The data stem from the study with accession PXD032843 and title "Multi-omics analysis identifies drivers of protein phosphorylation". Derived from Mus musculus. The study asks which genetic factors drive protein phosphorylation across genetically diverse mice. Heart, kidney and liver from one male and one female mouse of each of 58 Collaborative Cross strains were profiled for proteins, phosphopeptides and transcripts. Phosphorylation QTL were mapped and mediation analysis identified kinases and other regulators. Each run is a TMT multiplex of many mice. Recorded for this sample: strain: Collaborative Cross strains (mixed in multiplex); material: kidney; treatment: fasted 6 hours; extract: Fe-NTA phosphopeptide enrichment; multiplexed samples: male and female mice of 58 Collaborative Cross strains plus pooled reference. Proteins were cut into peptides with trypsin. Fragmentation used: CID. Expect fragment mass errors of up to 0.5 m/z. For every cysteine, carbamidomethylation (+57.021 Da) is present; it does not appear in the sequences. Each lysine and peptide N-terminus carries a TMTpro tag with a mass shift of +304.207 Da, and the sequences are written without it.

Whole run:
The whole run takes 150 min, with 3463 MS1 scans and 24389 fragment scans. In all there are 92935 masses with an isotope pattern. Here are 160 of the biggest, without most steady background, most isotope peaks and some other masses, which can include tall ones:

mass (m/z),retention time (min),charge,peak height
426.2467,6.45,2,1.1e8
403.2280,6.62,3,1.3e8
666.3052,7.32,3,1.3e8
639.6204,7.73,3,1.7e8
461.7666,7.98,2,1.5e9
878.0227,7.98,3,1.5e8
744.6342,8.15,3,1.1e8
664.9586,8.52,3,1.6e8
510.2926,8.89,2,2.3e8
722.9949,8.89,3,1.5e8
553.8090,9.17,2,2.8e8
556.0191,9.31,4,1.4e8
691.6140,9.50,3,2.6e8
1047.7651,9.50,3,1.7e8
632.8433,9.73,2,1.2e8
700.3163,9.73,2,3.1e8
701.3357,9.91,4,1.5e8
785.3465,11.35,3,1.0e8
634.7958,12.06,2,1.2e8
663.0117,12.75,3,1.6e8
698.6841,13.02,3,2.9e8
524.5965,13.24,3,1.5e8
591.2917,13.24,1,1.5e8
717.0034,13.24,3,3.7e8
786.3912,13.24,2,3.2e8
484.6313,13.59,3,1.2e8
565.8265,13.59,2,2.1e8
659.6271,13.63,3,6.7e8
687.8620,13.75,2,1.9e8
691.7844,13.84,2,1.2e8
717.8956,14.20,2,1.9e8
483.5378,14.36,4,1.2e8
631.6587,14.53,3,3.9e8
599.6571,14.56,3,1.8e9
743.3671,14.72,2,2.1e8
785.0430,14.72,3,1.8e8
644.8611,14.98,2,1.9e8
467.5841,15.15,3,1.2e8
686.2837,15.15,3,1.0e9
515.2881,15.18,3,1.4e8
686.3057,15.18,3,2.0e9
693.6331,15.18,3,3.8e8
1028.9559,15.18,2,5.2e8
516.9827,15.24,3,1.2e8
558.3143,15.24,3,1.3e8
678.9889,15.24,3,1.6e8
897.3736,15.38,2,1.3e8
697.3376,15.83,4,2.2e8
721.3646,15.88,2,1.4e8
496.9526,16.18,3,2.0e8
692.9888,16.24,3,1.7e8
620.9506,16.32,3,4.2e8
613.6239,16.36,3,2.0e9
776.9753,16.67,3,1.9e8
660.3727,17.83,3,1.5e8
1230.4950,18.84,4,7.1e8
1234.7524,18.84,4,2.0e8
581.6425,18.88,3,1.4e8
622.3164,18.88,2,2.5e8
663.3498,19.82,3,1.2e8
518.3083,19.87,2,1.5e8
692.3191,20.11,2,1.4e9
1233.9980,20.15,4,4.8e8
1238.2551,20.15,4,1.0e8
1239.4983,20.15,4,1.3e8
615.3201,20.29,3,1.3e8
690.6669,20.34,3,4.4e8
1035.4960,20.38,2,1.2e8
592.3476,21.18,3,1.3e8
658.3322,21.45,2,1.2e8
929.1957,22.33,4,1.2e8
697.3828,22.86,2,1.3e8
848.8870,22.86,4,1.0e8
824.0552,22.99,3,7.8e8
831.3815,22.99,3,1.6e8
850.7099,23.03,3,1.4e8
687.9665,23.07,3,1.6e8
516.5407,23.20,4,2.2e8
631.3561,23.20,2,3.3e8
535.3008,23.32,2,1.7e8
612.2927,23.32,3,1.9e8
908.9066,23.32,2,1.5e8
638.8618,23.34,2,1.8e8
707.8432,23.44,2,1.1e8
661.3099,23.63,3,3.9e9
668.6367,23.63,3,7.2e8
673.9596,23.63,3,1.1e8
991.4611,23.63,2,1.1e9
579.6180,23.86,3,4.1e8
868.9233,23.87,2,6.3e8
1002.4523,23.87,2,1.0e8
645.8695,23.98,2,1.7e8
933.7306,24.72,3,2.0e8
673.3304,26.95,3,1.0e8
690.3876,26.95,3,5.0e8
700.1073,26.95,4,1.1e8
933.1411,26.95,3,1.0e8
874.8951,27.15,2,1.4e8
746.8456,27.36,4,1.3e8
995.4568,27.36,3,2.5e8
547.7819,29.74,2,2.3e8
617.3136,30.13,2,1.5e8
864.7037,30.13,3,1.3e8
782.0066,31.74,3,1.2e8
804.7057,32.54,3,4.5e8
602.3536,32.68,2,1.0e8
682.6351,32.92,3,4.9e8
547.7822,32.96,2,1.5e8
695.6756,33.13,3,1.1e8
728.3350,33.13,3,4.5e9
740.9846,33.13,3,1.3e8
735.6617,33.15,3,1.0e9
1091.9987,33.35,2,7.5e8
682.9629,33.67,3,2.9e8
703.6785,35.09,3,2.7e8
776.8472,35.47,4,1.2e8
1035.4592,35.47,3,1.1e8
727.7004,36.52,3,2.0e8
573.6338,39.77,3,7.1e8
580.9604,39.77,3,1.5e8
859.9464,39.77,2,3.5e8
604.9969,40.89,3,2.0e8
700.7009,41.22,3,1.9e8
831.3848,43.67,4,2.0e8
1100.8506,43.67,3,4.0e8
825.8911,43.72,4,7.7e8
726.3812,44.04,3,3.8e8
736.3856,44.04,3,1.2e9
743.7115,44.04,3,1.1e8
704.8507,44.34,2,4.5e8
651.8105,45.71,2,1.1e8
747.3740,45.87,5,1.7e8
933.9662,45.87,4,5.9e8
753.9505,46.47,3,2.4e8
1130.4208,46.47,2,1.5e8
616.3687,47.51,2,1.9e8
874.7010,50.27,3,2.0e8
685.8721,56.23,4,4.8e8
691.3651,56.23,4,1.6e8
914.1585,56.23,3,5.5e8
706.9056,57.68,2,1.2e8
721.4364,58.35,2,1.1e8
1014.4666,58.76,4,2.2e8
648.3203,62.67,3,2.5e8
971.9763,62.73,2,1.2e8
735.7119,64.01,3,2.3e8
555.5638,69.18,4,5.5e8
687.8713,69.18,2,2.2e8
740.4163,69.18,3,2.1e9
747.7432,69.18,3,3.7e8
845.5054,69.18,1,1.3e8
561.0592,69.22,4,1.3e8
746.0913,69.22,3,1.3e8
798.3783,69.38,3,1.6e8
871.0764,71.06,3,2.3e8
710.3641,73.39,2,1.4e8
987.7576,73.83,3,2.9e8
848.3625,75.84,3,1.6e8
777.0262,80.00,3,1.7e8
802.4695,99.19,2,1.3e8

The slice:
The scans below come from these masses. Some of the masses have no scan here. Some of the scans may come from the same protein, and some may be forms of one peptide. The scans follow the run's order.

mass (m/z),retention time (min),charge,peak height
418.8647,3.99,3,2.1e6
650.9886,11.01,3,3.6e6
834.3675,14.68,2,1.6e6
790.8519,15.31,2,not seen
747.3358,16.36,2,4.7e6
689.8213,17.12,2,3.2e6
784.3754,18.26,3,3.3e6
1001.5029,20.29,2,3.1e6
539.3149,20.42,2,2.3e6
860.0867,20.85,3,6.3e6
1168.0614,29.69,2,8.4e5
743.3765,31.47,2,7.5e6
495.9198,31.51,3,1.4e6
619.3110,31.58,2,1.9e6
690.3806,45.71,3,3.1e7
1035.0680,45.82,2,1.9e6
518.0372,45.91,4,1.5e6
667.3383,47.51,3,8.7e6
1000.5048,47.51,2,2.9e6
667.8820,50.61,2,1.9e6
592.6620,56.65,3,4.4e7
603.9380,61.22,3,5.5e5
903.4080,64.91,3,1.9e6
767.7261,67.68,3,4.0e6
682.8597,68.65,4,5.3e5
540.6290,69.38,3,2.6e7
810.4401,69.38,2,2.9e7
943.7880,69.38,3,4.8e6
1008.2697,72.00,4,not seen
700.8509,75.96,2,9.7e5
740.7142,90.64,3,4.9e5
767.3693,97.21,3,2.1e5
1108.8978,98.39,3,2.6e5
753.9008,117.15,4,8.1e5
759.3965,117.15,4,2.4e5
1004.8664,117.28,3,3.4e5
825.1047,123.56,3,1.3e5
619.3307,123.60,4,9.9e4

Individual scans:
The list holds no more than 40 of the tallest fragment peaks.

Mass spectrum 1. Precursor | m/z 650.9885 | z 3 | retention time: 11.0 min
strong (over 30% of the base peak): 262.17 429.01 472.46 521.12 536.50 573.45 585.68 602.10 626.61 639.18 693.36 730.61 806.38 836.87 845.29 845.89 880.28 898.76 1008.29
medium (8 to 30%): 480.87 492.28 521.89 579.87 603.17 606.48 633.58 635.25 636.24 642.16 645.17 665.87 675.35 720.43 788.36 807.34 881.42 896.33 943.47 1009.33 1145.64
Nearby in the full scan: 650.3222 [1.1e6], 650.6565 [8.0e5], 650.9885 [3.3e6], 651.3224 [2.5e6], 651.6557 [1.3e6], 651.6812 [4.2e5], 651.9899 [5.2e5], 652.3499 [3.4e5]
Annotation: {"y2": 262.17, "y4": 492.28, "y6": 720.43, "y7": 880.28, "y8": 1008.29, "y9": 1145.64, "y9(2+)": 573.45, "b4": 693.36, "b5": 806.38, "b6": 943.47, "b6(2+)": 472.46, "b7(2+)": 536.50, "b9(2+)": 665.87, "b10(2+)": 730.61, "b12(2+)": 845.89, "b4-18": 675.35, "b5-18": 788.36, "p-18(3+)": 645.17, "b5 13C": 807.34, "y7 13C": 881.42, "y8 13C": 1009.33}
Proposed peptide: EASTIHQCVETESR
Confidence in the match: very high

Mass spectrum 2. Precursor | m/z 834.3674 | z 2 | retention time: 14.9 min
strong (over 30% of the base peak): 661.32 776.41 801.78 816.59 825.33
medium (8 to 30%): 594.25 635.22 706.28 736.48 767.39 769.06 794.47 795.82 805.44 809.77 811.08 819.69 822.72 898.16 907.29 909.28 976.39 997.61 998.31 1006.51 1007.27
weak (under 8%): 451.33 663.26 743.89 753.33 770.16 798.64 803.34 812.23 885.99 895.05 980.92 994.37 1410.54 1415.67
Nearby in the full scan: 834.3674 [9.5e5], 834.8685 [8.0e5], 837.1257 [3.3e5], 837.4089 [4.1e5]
Annotation: {"y7": 661.32, "y8": 776.41, "y9": 907.29, "b3": 594.25, "b6": 1007.27, "y10-98": 976.39, "b4-98": 663.26, "b5-98": 794.47, "b6-98": 909.28, "a2": 451.33, "p-18(2+)": 825.33}
Proposed peptide: SSDS[+79.9663]MDTGAGSIR
Confidence in the match: moderate
Not ruled out: SS[+79.9663]DSMDTGAGSIR [very low]; S[+79.9663]SDSMDTGAGSIR [very low]
These differ only in where the modification sits.

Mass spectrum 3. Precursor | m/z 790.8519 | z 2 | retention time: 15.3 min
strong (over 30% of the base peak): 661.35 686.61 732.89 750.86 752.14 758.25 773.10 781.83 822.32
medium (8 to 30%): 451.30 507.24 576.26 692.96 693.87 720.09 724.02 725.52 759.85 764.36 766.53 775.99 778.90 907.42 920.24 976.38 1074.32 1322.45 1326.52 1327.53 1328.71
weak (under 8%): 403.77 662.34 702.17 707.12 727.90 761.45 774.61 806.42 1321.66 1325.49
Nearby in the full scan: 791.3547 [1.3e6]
Annotation: {"y7": 661.35, "y9": 907.42, "y10": 1074.32, "b2": 507.24, "b5": 920.24, "y10-98": 976.38, "b3-98": 576.26, "b4-98": 707.12, "b5-98": 822.32, "p-18(2+)": 781.83, "y7 13C": 662.34}
Proposed peptide: SDS[+79.9663]MDTGAGSIR
Confidence in the match: moderate

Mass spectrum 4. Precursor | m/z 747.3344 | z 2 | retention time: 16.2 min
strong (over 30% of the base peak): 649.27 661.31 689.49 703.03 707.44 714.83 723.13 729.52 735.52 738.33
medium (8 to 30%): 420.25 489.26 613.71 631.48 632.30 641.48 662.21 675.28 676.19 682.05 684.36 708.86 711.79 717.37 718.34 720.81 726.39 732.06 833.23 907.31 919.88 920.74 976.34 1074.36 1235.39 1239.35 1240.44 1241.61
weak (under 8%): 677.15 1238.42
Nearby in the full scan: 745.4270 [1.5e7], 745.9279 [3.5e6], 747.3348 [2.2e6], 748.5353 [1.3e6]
Annotation: {"y7": 661.31, "y9": 907.31, "y10": 1074.36, "b1": 420.25, "b4": 833.23, "y10-98": 976.34, "b2-98": 489.26, "b4-98": 735.52, "p-18(2+)": 738.33, "y7 13C": 662.21}
Proposed peptide: DS[+79.9663]MDTGAGSIR
Confidence in the match: moderate

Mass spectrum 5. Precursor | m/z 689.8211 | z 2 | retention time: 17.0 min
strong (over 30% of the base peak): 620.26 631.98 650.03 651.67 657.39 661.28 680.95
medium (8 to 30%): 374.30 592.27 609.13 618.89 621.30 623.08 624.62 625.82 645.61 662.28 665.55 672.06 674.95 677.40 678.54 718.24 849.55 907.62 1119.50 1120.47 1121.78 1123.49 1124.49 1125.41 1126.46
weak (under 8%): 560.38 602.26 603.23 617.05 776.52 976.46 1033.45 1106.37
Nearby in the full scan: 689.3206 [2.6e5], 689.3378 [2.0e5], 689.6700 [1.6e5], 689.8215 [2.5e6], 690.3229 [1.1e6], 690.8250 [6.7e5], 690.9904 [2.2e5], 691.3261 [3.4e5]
Annotation: {"y6": 560.38, "y7": 661.28, "y8": 776.52, "y9": 907.62, "b3": 718.24, "b3-98": 620.26, "b6-98": 849.55, "b9-98": 1106.37, "a7": 976.46, "p-18(2+)": 680.95, "b3-98 13C": 621.30, "y7 13C": 662.28}
Proposed peptide: S[+79.9663]MDTGAGSIR
Confidence in the match: very high

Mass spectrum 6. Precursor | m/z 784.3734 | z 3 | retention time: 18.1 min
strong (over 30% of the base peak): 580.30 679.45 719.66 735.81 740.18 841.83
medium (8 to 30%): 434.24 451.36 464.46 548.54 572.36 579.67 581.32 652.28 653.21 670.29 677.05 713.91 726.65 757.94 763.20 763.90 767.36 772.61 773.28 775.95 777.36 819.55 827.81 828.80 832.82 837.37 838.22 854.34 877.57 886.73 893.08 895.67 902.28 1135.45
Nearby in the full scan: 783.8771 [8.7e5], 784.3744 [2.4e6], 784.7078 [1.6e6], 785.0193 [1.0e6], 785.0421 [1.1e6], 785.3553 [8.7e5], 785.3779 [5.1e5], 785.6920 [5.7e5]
Annotation: {"y1": 451.36, "y2": 580.30, "y3": 679.45, "y5(2+)": 464.46, "y12(2+)": 841.83, "b3": 670.29, "b4": 767.36, "b11(2+)": 763.20, "b13(2+)": 886.73, "y1-17": 434.24, "b3-98": 572.36, "b3-18": 652.28, "b12-18(2+)": 827.81, "b13-18(2+) or b5-18": 877.57, "y2 13C": 581.32, "b3-18 13C": 653.21}
Proposed peptide: S[+79.9663]PTPQNQDGDTM[+15.9949]VEK
Confidence in the match: high
Not ruled out: SPT[+79.9663]PQNQDGDTM[+15.9949]VEK [very low]
These differ only in where the modification sits.

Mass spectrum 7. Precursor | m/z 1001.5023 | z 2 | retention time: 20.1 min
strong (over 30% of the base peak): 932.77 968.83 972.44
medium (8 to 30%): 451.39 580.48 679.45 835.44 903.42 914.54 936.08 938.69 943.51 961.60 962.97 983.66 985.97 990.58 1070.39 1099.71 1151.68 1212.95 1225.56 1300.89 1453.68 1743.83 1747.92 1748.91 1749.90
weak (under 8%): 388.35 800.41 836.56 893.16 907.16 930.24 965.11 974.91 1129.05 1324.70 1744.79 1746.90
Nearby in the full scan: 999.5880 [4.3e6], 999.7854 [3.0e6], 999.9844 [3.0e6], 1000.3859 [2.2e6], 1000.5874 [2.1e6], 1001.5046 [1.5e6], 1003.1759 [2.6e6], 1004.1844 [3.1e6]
Annotation: {"y1": 451.39, "y2": 580.48, "y3": 679.45, "y6": 932.77, "y9": 1300.89, "b6": 1070.39, "y6-18": 914.54, "b6-98": 972.44, "b9-98": 1225.56, "b10-98": 1324.70, "b11-98": 1453.68, "b5-98 or y5": 835.44}
Proposed peptide: S[+79.9663]TECAHPGVVEK
Confidence in the match: moderate
Not ruled out: ST[+79.9663]ECAHPGVVEK [very low]
These differ only in where the modification sits.

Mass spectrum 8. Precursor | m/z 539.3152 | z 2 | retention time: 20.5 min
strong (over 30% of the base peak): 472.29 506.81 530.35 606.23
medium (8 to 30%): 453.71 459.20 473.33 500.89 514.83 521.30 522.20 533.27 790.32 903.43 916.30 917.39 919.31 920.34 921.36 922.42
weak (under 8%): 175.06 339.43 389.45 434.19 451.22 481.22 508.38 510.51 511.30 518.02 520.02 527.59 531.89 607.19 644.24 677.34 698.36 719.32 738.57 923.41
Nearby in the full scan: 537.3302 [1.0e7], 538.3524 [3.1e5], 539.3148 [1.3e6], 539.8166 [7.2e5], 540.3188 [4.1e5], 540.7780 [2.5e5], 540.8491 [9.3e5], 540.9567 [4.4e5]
Annotation: {"y1": 175.06, "y4": 472.29, "y6": 644.24, "b1": 434.19, "b3": 606.23, "b4": 719.32, "b5": 790.32, "b6": 903.43, "p-18(2+)": 530.35, "y4 13C": 473.33, "b3 13C": 607.19}
Proposed peptide: EGDIAIR
Confidence in the match: very high

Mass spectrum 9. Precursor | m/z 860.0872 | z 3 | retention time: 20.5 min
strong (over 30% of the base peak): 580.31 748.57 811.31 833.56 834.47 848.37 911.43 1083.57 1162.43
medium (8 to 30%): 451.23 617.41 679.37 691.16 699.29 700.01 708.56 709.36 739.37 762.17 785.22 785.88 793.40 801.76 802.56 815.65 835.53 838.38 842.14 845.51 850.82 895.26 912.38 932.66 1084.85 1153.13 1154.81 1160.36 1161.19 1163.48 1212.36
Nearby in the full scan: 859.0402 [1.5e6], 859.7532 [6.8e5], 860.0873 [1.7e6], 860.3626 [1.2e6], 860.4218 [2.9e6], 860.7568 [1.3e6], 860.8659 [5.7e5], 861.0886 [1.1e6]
Against scan 6, this peptide measures about 227.14 Da heavier. Shared peaks include scan 6's y1, y2 and y3.
Annotation: {"y1": 451.23, "y2": 580.31, "y3": 679.37, "y5": 911.43, "y7": 1083.57, "y12(2+)": 833.56, "y14(2+)": 932.66, "b9(2+)": 691.16, "b10(2+)": 748.57, "y4-17": 793.40, "b3-98": 617.41, "b10-98(2+)": 699.29, "b10-18(2+)": 739.37, "b12-98(2+)": 785.88, "y5 13C": 912.38}
Proposed peptide: SRS[+79.9663]PTPQNQDGDTMVEK
Confidence in the match: moderate
Not ruled out: SRSPT[+79.9663]PQNQDGDTMVEK [very low]; S[+79.9663]RSPTPQNQDGDTMVEK [very low]
These differ only in where the modification sits.

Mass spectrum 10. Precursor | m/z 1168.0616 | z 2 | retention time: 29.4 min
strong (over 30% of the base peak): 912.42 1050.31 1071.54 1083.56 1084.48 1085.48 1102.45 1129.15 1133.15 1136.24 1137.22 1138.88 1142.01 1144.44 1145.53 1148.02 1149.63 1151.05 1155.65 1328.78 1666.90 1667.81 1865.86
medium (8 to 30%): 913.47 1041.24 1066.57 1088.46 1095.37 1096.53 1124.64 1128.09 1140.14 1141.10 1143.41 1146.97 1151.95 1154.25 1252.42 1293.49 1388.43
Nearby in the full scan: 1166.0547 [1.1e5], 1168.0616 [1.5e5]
Annotation: {"y7": 1083.56, "b8": 1252.42, "y7-17": 1066.57}
Proposed peptide: S[+79.9663]PTPQNQDGDTMVEK
Confidence in the match: very low
Not ruled out: SPT[+79.9663]PQNQDGDTMVEK [very low]
These differ only in where the modification sits.

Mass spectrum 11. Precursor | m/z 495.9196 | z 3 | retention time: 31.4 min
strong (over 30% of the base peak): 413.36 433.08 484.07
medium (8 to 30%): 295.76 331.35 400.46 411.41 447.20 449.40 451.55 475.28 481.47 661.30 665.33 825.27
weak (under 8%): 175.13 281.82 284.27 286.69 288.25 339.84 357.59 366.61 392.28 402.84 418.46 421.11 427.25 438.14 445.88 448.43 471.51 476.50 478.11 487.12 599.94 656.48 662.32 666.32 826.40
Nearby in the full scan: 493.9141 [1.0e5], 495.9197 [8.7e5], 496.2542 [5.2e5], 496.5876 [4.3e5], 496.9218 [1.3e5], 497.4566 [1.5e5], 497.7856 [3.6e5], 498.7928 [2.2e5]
Annotation: {"y1": 175.13, "y2": 288.25, "y5": 665.33, "y6": 825.27, "y6(2+)": 413.36, "b1": 392.28, "b3(2+)": 295.76, "b4": 661.30, "b4(2+)": 331.35, "b5(2+)": 411.41, "b8(2+)": 599.94, "b9(2+)": 656.48, "y5-98(2+)": 284.27, "b2-18": 475.28, "b6-98(2+)": 445.88, "b4 13C": 662.32, "y5 13C": 666.32, "y6 13C": 826.40}
Proposed peptide: STPACS[+79.9663]PILR
Confidence in the match: very high

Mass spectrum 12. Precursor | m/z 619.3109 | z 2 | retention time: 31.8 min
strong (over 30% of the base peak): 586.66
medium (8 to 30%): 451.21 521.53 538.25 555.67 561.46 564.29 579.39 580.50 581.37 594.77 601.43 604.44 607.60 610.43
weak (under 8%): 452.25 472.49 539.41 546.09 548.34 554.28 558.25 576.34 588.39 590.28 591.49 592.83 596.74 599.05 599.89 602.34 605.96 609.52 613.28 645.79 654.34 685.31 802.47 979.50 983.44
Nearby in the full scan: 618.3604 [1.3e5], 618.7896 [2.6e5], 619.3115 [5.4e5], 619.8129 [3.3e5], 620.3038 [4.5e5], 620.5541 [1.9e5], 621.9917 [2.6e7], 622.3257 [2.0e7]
Annotation: {"y3": 451.21, "y4": 564.29, "b3-98": 576.34, "b5-98": 802.47, "p-18(2+)": 610.43, "y3 13C": 452.25}
Proposed peptide: S[+79.9663]SDILYR
Confidence in the match: low
Not ruled out: SS[+79.9663]DILYR [very low]
These differ only in where the modification sits.

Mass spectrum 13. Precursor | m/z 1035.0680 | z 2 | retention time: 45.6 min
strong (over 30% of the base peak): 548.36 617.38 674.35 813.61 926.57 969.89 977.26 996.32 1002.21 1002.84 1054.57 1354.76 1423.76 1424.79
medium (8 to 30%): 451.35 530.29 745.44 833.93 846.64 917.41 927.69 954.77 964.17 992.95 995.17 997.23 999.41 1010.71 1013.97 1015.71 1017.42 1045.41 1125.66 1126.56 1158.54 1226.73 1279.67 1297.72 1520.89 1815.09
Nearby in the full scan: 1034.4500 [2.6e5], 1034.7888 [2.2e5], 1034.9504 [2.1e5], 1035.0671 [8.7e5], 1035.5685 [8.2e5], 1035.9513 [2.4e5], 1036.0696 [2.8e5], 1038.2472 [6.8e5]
Annotation: {"y1": 451.35, "y2": 548.36, "y7": 1015.71, "b2": 530.29, "b3": 617.38, "b5": 813.61, "b6": 926.57, "b7": 1054.57, "b8": 1125.66, "b9": 1226.73, "b10": 1297.72, "y4-98": 674.35, "y5-98": 745.44, "y6-98": 846.64, "y7-98": 917.41, "y9-98": 1158.54, "b10-18": 1279.67, "b12-98": 1423.76, "b13-98": 1520.89, "b11 or y11-98": 1354.76, "b6 13C": 927.69, "b12-98 13C": 1424.79}
Proposed peptide: PQSPVIQATAGS[+79.9663]PK
Confidence in the match: very high

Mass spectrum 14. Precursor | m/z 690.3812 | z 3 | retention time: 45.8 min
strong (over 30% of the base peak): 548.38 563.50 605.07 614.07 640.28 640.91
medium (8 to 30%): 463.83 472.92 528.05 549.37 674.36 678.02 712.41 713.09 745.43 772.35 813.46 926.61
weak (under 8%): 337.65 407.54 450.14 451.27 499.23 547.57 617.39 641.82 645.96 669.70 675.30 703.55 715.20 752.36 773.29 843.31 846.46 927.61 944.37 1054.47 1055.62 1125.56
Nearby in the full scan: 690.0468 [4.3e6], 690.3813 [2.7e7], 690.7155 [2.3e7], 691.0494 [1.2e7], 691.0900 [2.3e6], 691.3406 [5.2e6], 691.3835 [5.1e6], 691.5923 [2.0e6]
Same neutral mass as scan 13, at another charge and at about the same time. Shared peaks include that scan's b5, b6, b7, y1 and y2.
Annotation: {"y1": 451.27, "y2": 548.38, "y3": 715.20, "y4": 772.35, "y5": 843.31, "y6": 944.37, "y6(2+)": 472.92, "b5": 813.46, "b6": 926.61, "b7": 1054.47, "b7(2+)": 528.05, "b8(2+)": 563.50, "b9(2+)": 614.07, "y4-98": 674.36, "y4-98(2+)": 337.65, "y5-98": 745.43, "y6-98": 846.46, "y7-18(2+)": 499.23, "b9-18(2+)": 605.07, "b10-18(2+)": 640.28, "b12-98(2+)": 712.41, "b12-18(2+)": 752.36, "b6(2+) or y6-18(2+)": 463.83, "b11(2+) or y11-98(2+)": 678.02, "y2 13C": 549.37, "y4-98 13C": 675.30, "y4 13C": 773.29, "b6 13C": 927.61, "b7 13C": 1055.62}
Proposed peptide: PQSPVIQATAGS[+79.9663]PK
Confidence in the match: very high

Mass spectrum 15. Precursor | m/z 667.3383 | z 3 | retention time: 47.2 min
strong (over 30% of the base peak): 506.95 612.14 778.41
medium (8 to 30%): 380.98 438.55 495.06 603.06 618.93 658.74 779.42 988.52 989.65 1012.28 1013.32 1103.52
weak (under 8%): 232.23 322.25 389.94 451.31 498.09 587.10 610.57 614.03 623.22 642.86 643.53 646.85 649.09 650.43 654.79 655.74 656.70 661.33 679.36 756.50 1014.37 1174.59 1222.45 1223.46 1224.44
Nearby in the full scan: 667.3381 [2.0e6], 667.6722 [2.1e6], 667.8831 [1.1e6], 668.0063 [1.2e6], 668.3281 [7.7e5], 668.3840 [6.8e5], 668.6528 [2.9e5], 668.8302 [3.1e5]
Annotation: {"y10": 1012.28, "y10(2+)": 506.95, "y12": 1222.45, "y12(2+)": 612.14, "b4": 679.36, "b5": 778.41, "b6(2+)": 438.55, "b7": 988.52, "b7(2+)": 495.06, "b9(2+)": 587.10, "y13-98": 1223.46, "y14-98(2+)": 655.74, "y12-18(2+) or y12-17(2+)": 603.06, "b5 13C": 779.42, "y10 13C": 1013.32, "y13-98 13C": 1224.44}
Proposed peptide: VTSSVPLPSGGTSS[+79.9663]PSR
Confidence in the match: low
Not ruled out: VTSSVPLPSGGTSSPS[+79.9663]R [very low]; VTSSVPLPSGGTS[+79.9663]SPSR [very low]
These differ only in where the modification sits.

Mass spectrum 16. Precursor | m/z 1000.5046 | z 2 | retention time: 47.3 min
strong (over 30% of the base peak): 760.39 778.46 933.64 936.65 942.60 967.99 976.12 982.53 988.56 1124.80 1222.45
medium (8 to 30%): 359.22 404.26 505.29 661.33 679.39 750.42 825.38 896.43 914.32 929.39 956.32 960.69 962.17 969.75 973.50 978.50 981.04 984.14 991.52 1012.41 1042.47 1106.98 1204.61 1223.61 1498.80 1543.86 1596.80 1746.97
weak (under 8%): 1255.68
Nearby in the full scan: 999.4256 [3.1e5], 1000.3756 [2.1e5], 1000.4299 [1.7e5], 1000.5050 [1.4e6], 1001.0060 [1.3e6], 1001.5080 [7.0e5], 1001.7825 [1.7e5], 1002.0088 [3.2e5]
Annotation: {"y3": 359.22, "y10": 1012.41, "y12": 1222.45, "y16": 1596.80, "b1": 404.26, "b2": 505.29, "b4": 679.39, "b5": 778.46, "b7": 988.56, "y10-98": 914.32, "y12-18": 1204.61, "y16-98": 1498.80, "b4-18": 661.33, "b5-18": 760.39, "b14-98": 1543.86, "a5": 750.42, "a7": 960.69, "p-18(2+)": 991.52}
Proposed peptide: VTSSVPLPSGGTSS[+79.9663]PSR
Confidence in the match: moderate
Not ruled out: VTSSVPLPSGGTS[+79.9663]SPSR [very low]; VTSSVPLPS[+79.9663]GGTSSPSR [very low]; VTSSVPLPSGGT[+79.9663]SSPSR [very low]
These differ only in where the modification sits.

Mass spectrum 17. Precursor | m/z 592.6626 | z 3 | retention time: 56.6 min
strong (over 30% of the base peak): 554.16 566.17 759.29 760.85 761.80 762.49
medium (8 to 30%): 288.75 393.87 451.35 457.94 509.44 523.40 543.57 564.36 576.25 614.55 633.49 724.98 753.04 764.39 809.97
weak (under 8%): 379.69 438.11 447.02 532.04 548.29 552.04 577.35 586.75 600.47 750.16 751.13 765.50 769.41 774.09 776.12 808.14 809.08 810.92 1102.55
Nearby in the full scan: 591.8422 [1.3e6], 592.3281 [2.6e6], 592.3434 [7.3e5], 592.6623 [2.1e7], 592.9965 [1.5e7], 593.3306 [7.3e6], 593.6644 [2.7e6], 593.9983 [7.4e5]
Annotation: {"y1": 451.35, "y2": 564.36, "b2": 576.25, "b2(2+)": 288.75, "b4(2+)": 393.87, "b5(2+)": 457.94, "b6(2+)": 523.40, "y3-98": 633.49, "y4-98": 764.39, "y5-98(2+)": 447.02, "y7-98": 1102.55, "b4-17": 769.41, "b8-98(2+)": 614.55, "a2": 548.29, "y6-18(2+) or y6-17(2+)": 543.57, "p-18(3+)": 586.75, "b2 13C": 577.35, "y4-98 13C": 765.50}
Proposed peptide: RDPIQMS[+79.9663]LK
Confidence in the match: very high

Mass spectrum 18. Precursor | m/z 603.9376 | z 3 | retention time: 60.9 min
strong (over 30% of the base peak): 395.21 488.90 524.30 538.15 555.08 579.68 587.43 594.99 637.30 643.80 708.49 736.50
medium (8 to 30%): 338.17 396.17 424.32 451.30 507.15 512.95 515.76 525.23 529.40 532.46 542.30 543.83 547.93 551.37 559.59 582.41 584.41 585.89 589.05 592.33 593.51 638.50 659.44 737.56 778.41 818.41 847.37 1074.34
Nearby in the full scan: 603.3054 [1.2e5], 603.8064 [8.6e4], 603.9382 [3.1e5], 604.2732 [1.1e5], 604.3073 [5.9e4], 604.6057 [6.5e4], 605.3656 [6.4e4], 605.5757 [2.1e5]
Annotation: {"y2": 338.17, "y3": 395.21, "y4": 524.30, "y5": 637.30, "y6": 736.50, "b3": 592.33, "b6": 1074.34, "b7(2+)": 587.43, "b8(2+)": 643.80, "b9(2+)": 708.49, "b11(2+)": 818.41, "b6-98(2+)": 488.90, "b8-98(2+)": 594.99, "b9-98(2+)": 659.44, "y7-18(2+) or b5-98(2+)": 424.32, "b6(2+) or b7-98(2+)": 538.15, "b5-98 or y7-18": 847.37, "y3 13C": 396.17, "y4 13C": 525.23, "y6 13C": 737.56}
Proposed peptide: DDGS[+79.9663]WEVIEGYR
Confidence in the match: very high

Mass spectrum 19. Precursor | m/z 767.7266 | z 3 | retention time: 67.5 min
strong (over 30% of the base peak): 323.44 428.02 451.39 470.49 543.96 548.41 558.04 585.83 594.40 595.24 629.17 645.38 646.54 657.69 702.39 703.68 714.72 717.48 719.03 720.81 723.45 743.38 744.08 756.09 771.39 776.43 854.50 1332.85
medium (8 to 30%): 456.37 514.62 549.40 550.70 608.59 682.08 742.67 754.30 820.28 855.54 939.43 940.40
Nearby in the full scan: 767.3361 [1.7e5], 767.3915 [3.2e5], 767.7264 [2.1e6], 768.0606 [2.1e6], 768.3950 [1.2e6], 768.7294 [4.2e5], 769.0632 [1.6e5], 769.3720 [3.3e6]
Annotation: {"y1": 451.39, "y2": 548.41, "y3": 645.38, "y3(2+)": 323.44, "y4": 702.39, "y7(2+)": 514.62, "y8(2+)": 558.04, "y9(2+)": 608.59, "y10(2+)": 682.08, "b5": 776.43, "b6": 939.43, "b8(2+)": 594.40, "y11-18(2+)": 754.30, "y5-98 or y12-98(2+)": 771.39, "y12(2+) or b13-18(2+)": 820.28, "y2 13C": 549.40, "y3 13C": 646.54}
Proposed peptide: ESAAIYFTSGTS[+79.9663]GPPK
Confidence in the match: moderate
Not ruled out: ESAAIYFTS[+79.9663]GTSGPPK [very low]; ESAAIYFTSGT[+79.9663]SGPPK [very low]
These differ only in where the modification sits.

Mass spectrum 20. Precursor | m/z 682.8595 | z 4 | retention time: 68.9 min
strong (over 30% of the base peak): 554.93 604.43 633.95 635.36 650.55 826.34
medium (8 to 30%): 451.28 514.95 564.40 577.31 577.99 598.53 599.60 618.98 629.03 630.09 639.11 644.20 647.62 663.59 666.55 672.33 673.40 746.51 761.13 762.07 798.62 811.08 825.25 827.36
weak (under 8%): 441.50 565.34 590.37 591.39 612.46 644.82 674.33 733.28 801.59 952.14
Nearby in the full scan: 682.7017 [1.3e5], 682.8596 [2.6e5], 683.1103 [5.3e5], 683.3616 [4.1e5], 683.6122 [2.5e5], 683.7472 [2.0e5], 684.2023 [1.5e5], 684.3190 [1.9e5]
Annotation: {"y1": 451.28, "y2": 564.40, "y4": 798.62, "y7(2+)": 577.31, "y9(3+)": 441.50, "y12(2+)": 811.08, "y15(2+)": 952.14, "y15(3+)": 635.36, "b4": 826.34, "b7(2+)": 554.93, "b8(2+)": 604.43, "y2 13C": 565.34, "b4 13C": 827.36}
Proposed peptide: DT[+79.9663]PQPNAVSIPAPEEPHLK
Confidence in the match: high
Not ruled out: DTPQPNAVS[+79.9663]IPAPEEPHLK [very low]
These differ only in where the modification sits.

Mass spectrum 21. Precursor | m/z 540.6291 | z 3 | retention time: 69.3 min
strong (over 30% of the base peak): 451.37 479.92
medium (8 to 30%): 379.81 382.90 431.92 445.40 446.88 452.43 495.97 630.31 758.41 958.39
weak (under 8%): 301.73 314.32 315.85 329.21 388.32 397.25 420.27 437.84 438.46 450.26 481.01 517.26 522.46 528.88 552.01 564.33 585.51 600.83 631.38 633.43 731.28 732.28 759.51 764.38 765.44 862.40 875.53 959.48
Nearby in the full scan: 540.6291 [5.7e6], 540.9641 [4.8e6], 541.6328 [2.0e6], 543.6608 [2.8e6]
Relative to scan 17, the neutral mass is about 156.10 Da lighter. Shared peaks include that scan's y1 and y2. Moved by the same mass, divided by the ion's charge: scan 17's b2 to 420.27 (b1 here), b5(2+) to 379.81 (b4(2+) here), b6(2+) to 445.40 (b5(2+) here).
Annotation: {"y1": 451.37, "y2": 564.33, "y3": 731.28, "y4": 862.40, "y4(2+)": 431.92, "y5(2+)": 495.97, "b1": 420.27, "b2": 517.26, "b3": 630.31, "b4": 758.41, "b4(2+)": 379.81, "b5(2+)": 445.40, "y3-98": 633.43, "y4-98": 764.38, "y4-98(2+)": 382.90, "y5-98(2+)": 446.88, "b6-98": 958.39, "b6-98(2+)": 479.92, "y1 13C": 452.43, "b3 13C": 631.38, "y3 13C": 732.28, "b4 13C": 759.51, "y4-98 13C": 765.44, "b6-98 13C": 959.48}
Proposed peptide: DPIQMS[+79.9663]LK
Confidence in the match: very high

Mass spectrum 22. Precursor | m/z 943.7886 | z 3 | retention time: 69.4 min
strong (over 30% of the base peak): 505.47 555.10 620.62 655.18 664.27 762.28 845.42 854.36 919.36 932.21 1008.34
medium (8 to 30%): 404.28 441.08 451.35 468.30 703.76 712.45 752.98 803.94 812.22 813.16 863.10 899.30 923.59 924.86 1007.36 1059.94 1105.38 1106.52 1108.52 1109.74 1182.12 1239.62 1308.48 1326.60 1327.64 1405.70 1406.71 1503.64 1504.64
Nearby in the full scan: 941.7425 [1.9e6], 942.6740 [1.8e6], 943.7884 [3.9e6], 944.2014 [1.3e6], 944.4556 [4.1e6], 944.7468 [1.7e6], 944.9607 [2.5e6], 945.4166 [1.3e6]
Annotation: {"y4": 468.30, "y6": 712.45, "y8": 1008.34, "y9": 1105.38, "y12": 1406.71, "y13": 1503.64, "b1": 404.28, "b5(2+)": 441.08, "b6(2+)": 505.47, "b8": 1239.62, "b8(2+)": 620.62, "b9": 1326.60, "b9(2+)": 664.27, "b11(2+)": 762.28, "b13(2+)": 863.10, "b16(2+)": 1059.94, "y4-17": 451.35, "y9-98": 1007.36, "b7(2+) or y10-98(2+)": 555.10, "y12(2+) or y13-98(2+)": 703.76, "y10-98 or b7": 1108.52, "b10-18 or y13-98": 1405.70}
Proposed peptide: VPHLEEVMSPVTTPT[+79.9663]DEDVGHR
Confidence in the match: moderate
Not ruled out: VPHLEEVMSPVTT[+79.9663]PTDEDVGHR [very low]; VPHLEEVMS[+79.9663]PVTTPTDEDVGHR [very low]
These differ only in where the modification sits.

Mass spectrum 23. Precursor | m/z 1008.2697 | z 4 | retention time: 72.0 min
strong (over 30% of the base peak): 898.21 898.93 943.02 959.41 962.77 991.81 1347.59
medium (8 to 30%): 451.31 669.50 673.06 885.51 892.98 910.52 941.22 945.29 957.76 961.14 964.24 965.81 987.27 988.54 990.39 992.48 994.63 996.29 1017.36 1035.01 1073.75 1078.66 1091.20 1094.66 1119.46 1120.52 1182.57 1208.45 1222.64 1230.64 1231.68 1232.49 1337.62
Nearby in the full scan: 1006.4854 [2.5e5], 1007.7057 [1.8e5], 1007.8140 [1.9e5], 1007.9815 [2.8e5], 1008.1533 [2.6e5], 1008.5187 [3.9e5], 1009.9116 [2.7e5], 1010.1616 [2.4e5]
Annotation: {"y1": 451.31, "y4": 910.52, "y9": 1337.62, "y9(2+)": 669.50, "y10(2+)": 885.51, "y13(2+)": 1035.01, "b10": 1231.68, "b21(2+)": 1347.59, "y8-18": 1222.64, "y14(2+) or y6-18": 1078.66}
Proposed peptide: AVDGVTLTGINQTGDQSGQNKPGSVSSY[+79.9663]EK
Confidence in the match: low
Not ruled out: AVDGVTLTGINQTGDQSGQNKPGSVSS[+79.9663]YEK [very low]; AVDGVTLTGINQTGDQSGQNKPGSVS[+79.9663]SYEK [very low]
These differ only in where the modification sits.

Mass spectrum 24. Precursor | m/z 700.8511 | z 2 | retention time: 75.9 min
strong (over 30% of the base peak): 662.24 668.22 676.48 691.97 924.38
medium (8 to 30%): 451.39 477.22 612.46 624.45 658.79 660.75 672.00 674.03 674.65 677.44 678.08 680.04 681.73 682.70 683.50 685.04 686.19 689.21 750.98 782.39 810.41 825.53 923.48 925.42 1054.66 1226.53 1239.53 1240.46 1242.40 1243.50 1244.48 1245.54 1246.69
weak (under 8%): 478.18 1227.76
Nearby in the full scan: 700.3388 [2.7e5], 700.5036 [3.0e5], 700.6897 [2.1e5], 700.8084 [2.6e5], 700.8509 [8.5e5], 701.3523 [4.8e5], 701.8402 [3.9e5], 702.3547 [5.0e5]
Annotation: {"y7": 924.38, "b2": 477.22, "b4": 810.41, "b5": 923.48, "b8": 1226.53, "a4": 782.39, "p-18(2+)": 691.97, "y7 13C": 925.42}
Proposed peptide: GDFWLMGDR
Confidence in the match: very high

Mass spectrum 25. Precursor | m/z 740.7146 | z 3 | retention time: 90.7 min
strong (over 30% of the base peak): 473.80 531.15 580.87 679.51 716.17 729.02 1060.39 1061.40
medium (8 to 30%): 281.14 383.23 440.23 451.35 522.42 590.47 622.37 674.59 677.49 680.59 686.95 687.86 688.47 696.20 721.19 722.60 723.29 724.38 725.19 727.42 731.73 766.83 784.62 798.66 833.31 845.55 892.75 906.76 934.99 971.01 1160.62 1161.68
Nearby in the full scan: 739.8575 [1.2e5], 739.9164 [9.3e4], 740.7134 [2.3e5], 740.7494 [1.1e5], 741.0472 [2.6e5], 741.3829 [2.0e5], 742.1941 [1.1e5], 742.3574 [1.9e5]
Annotation: {"y10": 1060.39, "y10(2+)": 531.15, "y14(2+)": 723.29, "b3": 622.37, "b4": 679.51, "b6": 833.31, "b9": 1160.62, "b4 13C": 680.59, "y10 13C": 1061.40, "b9 13C": 1161.68}
Proposed peptide: GFIGPGIDVPAPDMSTGER
Confidence in the match: high

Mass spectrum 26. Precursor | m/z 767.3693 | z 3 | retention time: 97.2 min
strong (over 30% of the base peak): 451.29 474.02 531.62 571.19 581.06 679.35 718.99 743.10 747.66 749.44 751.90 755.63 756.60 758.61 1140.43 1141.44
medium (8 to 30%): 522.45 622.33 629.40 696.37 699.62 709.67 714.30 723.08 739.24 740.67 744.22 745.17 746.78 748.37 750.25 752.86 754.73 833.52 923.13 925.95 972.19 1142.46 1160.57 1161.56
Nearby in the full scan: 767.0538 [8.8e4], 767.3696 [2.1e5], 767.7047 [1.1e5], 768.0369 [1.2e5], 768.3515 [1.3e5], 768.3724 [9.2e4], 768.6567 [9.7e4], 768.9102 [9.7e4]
Relative to scan 25, the neutral mass is about 79.96 Da heavier. Recurring here: that scan's b3, b4, b6 and b9. Moved by the same mass: that scan's y10 to 1140.43.
Annotation: {"y8": 972.19, "y9(2+)": 522.45, "y10": 1140.43, "b3": 622.33, "b4": 679.35, "b6": 833.52, "b9": 1160.57, "b9(2+)": 581.06, "a5": 748.37, "y10(2+) or y11-98(2+)": 571.19, "b10(2+) or y5": 629.40, "y10 13C": 1141.44}
Proposed peptide: GFIGPGIDVPAPDMS[+79.9663]TGER
Confidence in the match: moderate
Not ruled out: GFIGPGIDVPAPDMST[+79.9663]GER [very low]
These differ only in where the modification sits.

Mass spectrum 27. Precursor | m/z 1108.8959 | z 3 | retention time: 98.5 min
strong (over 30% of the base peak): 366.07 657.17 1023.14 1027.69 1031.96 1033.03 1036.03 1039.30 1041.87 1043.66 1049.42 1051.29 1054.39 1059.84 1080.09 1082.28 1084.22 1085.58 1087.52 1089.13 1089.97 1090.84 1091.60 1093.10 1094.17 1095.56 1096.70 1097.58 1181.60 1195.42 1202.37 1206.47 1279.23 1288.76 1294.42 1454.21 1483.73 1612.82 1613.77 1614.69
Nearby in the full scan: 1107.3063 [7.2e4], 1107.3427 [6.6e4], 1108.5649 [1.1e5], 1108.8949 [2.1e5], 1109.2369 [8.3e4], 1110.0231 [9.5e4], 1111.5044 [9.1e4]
Annotation: {"y16": 1612.82, "y21(2+)": 1097.58, "y28(2+)": 1454.21, "b26(2+)": 1483.73}
Proposed peptide: IGPSEVEN[+0.9840]ALMEHPAVSETAVISSPDPSR
Confidence in the match: very low
Not ruled out: IGPSEVENALMEHPAVSETAVISSPDPSR selected as M+1 [very low]
The 1 Da shift has two readings: isotope or deamidation.

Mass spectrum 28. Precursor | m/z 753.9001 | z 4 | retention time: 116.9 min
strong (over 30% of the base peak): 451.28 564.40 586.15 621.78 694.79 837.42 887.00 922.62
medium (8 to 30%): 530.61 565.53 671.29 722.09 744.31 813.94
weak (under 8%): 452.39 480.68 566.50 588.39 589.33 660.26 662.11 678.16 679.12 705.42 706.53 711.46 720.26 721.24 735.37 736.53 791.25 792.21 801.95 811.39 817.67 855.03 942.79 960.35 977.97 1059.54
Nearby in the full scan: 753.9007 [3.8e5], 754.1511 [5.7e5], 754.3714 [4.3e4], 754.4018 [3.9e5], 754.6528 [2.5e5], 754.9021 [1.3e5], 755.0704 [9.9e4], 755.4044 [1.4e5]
Annotation: {"y1": 451.28, "y2": 564.40, "y3": 711.46, "y7(2+)": 586.15, "y9(2+)": 671.29, "b3": 588.39, "b8": 1059.54, "b8(2+)": 530.61, "b11(2+)": 694.79, "b12(2+)": 744.31, "b14(2+)": 837.42, "y1 13C": 452.39, "y2 13C": 565.53}
Proposed peptide: AIVAGDEVAQEVDAVAPDCSFLK
Confidence in the match: high

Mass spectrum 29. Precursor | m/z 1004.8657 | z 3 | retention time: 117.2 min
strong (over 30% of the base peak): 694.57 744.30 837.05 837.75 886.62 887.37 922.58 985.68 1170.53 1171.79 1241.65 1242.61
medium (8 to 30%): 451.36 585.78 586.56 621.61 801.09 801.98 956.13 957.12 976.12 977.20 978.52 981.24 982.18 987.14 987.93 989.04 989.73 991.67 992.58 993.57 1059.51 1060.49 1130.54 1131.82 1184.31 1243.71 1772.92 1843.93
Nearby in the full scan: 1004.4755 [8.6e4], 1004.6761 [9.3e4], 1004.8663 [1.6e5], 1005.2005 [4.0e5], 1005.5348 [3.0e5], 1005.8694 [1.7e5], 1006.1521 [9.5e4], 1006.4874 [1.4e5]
The same neutral mass as scan 28, in a different charge state and at about the same time. Shared peaks include scan 28's b8, b11(2+), b12(2+), b14(2+), y1 and y7(2+).
Annotation: {"y1": 451.36, "y7": 1170.53, "y7(2+)": 585.78, "y8": 1241.65, "y8(2+)": 621.61, "y15(2+)": 977.20, "b8": 1059.51, "b9": 1130.54, "b11(2+)": 694.57, "b12(2+)": 744.30, "b14(2+)": 837.05, "b15(2+)": 886.62, "y8 13C": 1242.61}
Proposed peptide: AIVAGDEVAQEVDAVAPDCSFLK
Confidence in the match: low

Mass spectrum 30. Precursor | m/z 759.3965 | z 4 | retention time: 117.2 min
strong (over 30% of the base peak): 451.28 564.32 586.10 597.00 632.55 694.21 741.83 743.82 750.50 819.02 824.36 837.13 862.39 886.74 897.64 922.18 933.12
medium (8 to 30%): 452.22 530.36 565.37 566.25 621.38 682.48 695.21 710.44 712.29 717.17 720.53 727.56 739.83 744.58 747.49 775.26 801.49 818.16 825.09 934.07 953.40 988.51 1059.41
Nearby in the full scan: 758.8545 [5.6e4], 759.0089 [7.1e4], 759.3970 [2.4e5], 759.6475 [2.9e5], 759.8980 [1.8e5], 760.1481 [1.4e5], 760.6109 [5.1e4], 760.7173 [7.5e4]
Annotation: {"y1": 451.28, "y2": 564.32, "y7(2+)": 597.00, "y8(2+)": 632.55, "y11(2+)": 775.26, "y12(2+)": 824.36, "y14(2+)": 953.40, "y15(2+)": 988.51, "b8": 1059.41, "b11(2+)": 694.21, "b12(2+)": 743.82, "b13(2+)": 801.49, "b14(2+)": 837.13, "b15(2+)": 886.74, "b16(2+)": 922.18, "y1 13C": 452.22, "y2 13C": 565.37}
Proposed peptide: AIVAGDEVAQEVDAVAPDCSFLK and a sodium ion in place of a proton (+21.982 Da), position not fixed by the fragments
Confidence in the match: low

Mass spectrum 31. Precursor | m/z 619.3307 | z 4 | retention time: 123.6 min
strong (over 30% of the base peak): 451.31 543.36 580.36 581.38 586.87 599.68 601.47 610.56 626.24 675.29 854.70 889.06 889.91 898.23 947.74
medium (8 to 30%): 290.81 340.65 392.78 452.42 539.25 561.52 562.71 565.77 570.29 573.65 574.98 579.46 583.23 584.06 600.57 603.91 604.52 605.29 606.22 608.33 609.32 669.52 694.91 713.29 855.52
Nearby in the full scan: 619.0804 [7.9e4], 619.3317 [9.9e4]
Annotation: {"y1": 451.31, "y2": 580.36, "y2(2+)": 290.81, "y9(2+)": 694.91, "b3": 713.29, "b8(2+)": 599.68, "b12(2+)": 854.70, "b13(2+)": 898.23, "b14(2+)": 947.74, "b13-18(2+)": 889.06, "y2 13C": 581.38}
Proposed peptide: FNFASDVIDHWASVEK selected as M+1
Confidence in the match: high

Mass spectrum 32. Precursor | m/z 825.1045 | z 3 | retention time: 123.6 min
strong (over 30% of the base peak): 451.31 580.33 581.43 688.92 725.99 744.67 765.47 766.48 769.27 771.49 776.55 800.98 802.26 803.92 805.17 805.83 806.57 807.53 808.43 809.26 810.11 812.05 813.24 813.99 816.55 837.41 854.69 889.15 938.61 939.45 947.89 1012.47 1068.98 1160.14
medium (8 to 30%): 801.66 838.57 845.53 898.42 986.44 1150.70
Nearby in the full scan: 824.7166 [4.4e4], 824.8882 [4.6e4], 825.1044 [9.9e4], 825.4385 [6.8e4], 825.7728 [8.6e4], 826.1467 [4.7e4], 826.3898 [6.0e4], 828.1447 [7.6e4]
Annotation: {"y1": 451.31, "y2": 580.33, "y5": 837.41, "y10(2+)": 744.67, "y11(2+)": 802.26, "b6": 986.44, "b10(2+)": 725.99, "b12(2+)": 854.69, "b13(2+)": 898.42, "b14(2+)": 947.89, "b15(2+)": 1012.47, "y12(2+) or b12-18(2+)": 845.53, "y5 13C": 838.57}
Proposed peptide: FNFASDVIDHWASVEK
Confidence in the match: very high

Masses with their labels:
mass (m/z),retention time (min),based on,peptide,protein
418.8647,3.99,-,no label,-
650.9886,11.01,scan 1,EASTIHQCVETESR,Acsm2
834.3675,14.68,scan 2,SSDS[+79.9663]MDTGAGSIR (site uncertain),Atp5if1
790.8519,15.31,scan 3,SDS[+79.9663]MDTGAGSIR (uncertain),"Atp5if1, if the peptide is right"
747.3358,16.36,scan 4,DS[+79.9663]MDTGAGSIR (uncertain),"Atp5if1, if the peptide is right"
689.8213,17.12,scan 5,S[+79.9663]MDTGAGSIR,Atp5if1
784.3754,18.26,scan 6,S[+79.9663]PTPQNQDGDTM[+15.9949]VEK (site uncertain),Gramd1b
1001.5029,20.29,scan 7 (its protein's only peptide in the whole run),S[+79.9663]TECAHPGVVEK (site uncertain),Slc6a20b (rests on one peptide)
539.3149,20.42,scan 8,EGDIAIR,Acsm2
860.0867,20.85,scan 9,SRS[+79.9663]PTPQNQDGDTMVEK (site uncertain),Gramd1b
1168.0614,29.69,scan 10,S[+79.9663]PTPQNQDGDTMVEK (only a guess),"Gramd1b, if the peptide is right"
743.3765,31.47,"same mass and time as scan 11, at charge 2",STPACS[+79.9663]PILR,Gramd1b
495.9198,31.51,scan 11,STPACS[+79.9663]PILR,Gramd1b
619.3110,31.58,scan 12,S[+79.9663]SDILYR (site uncertain),Acsm2
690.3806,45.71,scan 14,PQSPVIQATAGS[+79.9663]PK,Arfgef2
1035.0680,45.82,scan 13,PQSPVIQATAGS[+79.9663]PK,Arfgef2
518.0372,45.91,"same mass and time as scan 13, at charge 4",PQSPVIQATAGS[+79.9663]PK,Arfgef2
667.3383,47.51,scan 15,VTSSVPLPSGGTSS[+79.9663]PSR (site uncertain),Snx17
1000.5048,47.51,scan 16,VTSSVPLPSGGTSS[+79.9663]PSR (site uncertain),Snx17
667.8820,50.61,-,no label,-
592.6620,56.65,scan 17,RDPIQMS[+79.9663]LK,Slc3a1
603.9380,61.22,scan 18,DDGS[+79.9663]WEVIEGYR,Glud1
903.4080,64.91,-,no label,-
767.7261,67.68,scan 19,ESAAIYFTSGTS[+79.9663]GPPK (site uncertain),Acsm2
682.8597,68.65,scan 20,DT[+79.9663]PQPNAVSIPAPEEPHLK (site uncertain),Slc3a1
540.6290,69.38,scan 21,DPIQMS[+79.9663]LK,Slc3a1
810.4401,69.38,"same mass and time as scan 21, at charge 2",DPIQMS[+79.9663]LK,Slc3a1
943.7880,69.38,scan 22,VPHLEEVMSPVTTPT[+79.9663]DEDVGHR (site uncertain),Gramd1b
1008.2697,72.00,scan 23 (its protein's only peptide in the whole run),AVDGVTLTGINQTGDQSGQNKPGSVSSY[+79.9663]EK (site uncertain),Pacsin2 (rests on one peptide)
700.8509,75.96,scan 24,GDFWLMGDR,Acsm2
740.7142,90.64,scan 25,GFIGPGIDVPAPDMSTGER,Glud1
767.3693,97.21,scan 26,GFIGPGIDVPAPDMS[+79.9663]TGER (site uncertain),Glud1
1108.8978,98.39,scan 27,IGPSEVEN[+0.9840]ALMEHPAVSETAVISSPDPSR (only a guess),"Acsm2, if the peptide is right"
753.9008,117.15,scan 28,AIVAGDEVAQEVDAVAPDCSFLK,Acsm2
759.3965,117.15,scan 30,AIVAGDEVAQEVDAVAPDCSFLK + a sodium ion in place of a proton (+21.982 Da) (site open) (only a guess),"Acsm2, if the peptide is right"
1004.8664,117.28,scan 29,AIVAGDEVAQEVDAVAPDCSFLK (uncertain),"Acsm2, if the peptide is right"
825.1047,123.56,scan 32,FNFASDVIDHWASVEK,Acsm2
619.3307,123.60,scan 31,FNFASDVIDHWASVEK selected as M+1,Acsm2

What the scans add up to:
- Scans 1, 8, 12, 19, 24, 28, 31 and 32: 7 peptides of Acyl-coenzyme A synthetase ACSM2, mitochondrial (Acsm2, Q8K0L3). These scans cover residues 44-59, 142-148, 156-178, 200-229, 408-414 and 440-448 of its 575 residues. Scans 27, 29 and 30 may belong here too.
- Scans 2 and 5: 2 peptides of ATPase inhibitor, mitochondrial (Atp5if1, O35143). These scans cover residues 29-41 of its 106 residues. Scans 3 and 4 may belong here too.
- Scans 6, 9, 11 and 22: 4 peptides of Protein Aster-B (Gramd1b, Q80TI0). These scans cover residues 16-25, 28-44 and 573-594 of its 738 residues. Scan 10 may belong here too.
- Scans 17, 20 and 21: 3 peptides of Amino acid transporter heavy chain SLC3A1 (Slc3a1, Q91WV7). These scans cover residues 8-16 and 41-59 of its 685 residues.
- Scans 18, 25 and 26: 2 peptides of Glutamate dehydrogenase 1, mitochondrial (Glud1, P26443). These scans cover residues 125-136 and 213-231 of its 558 residues.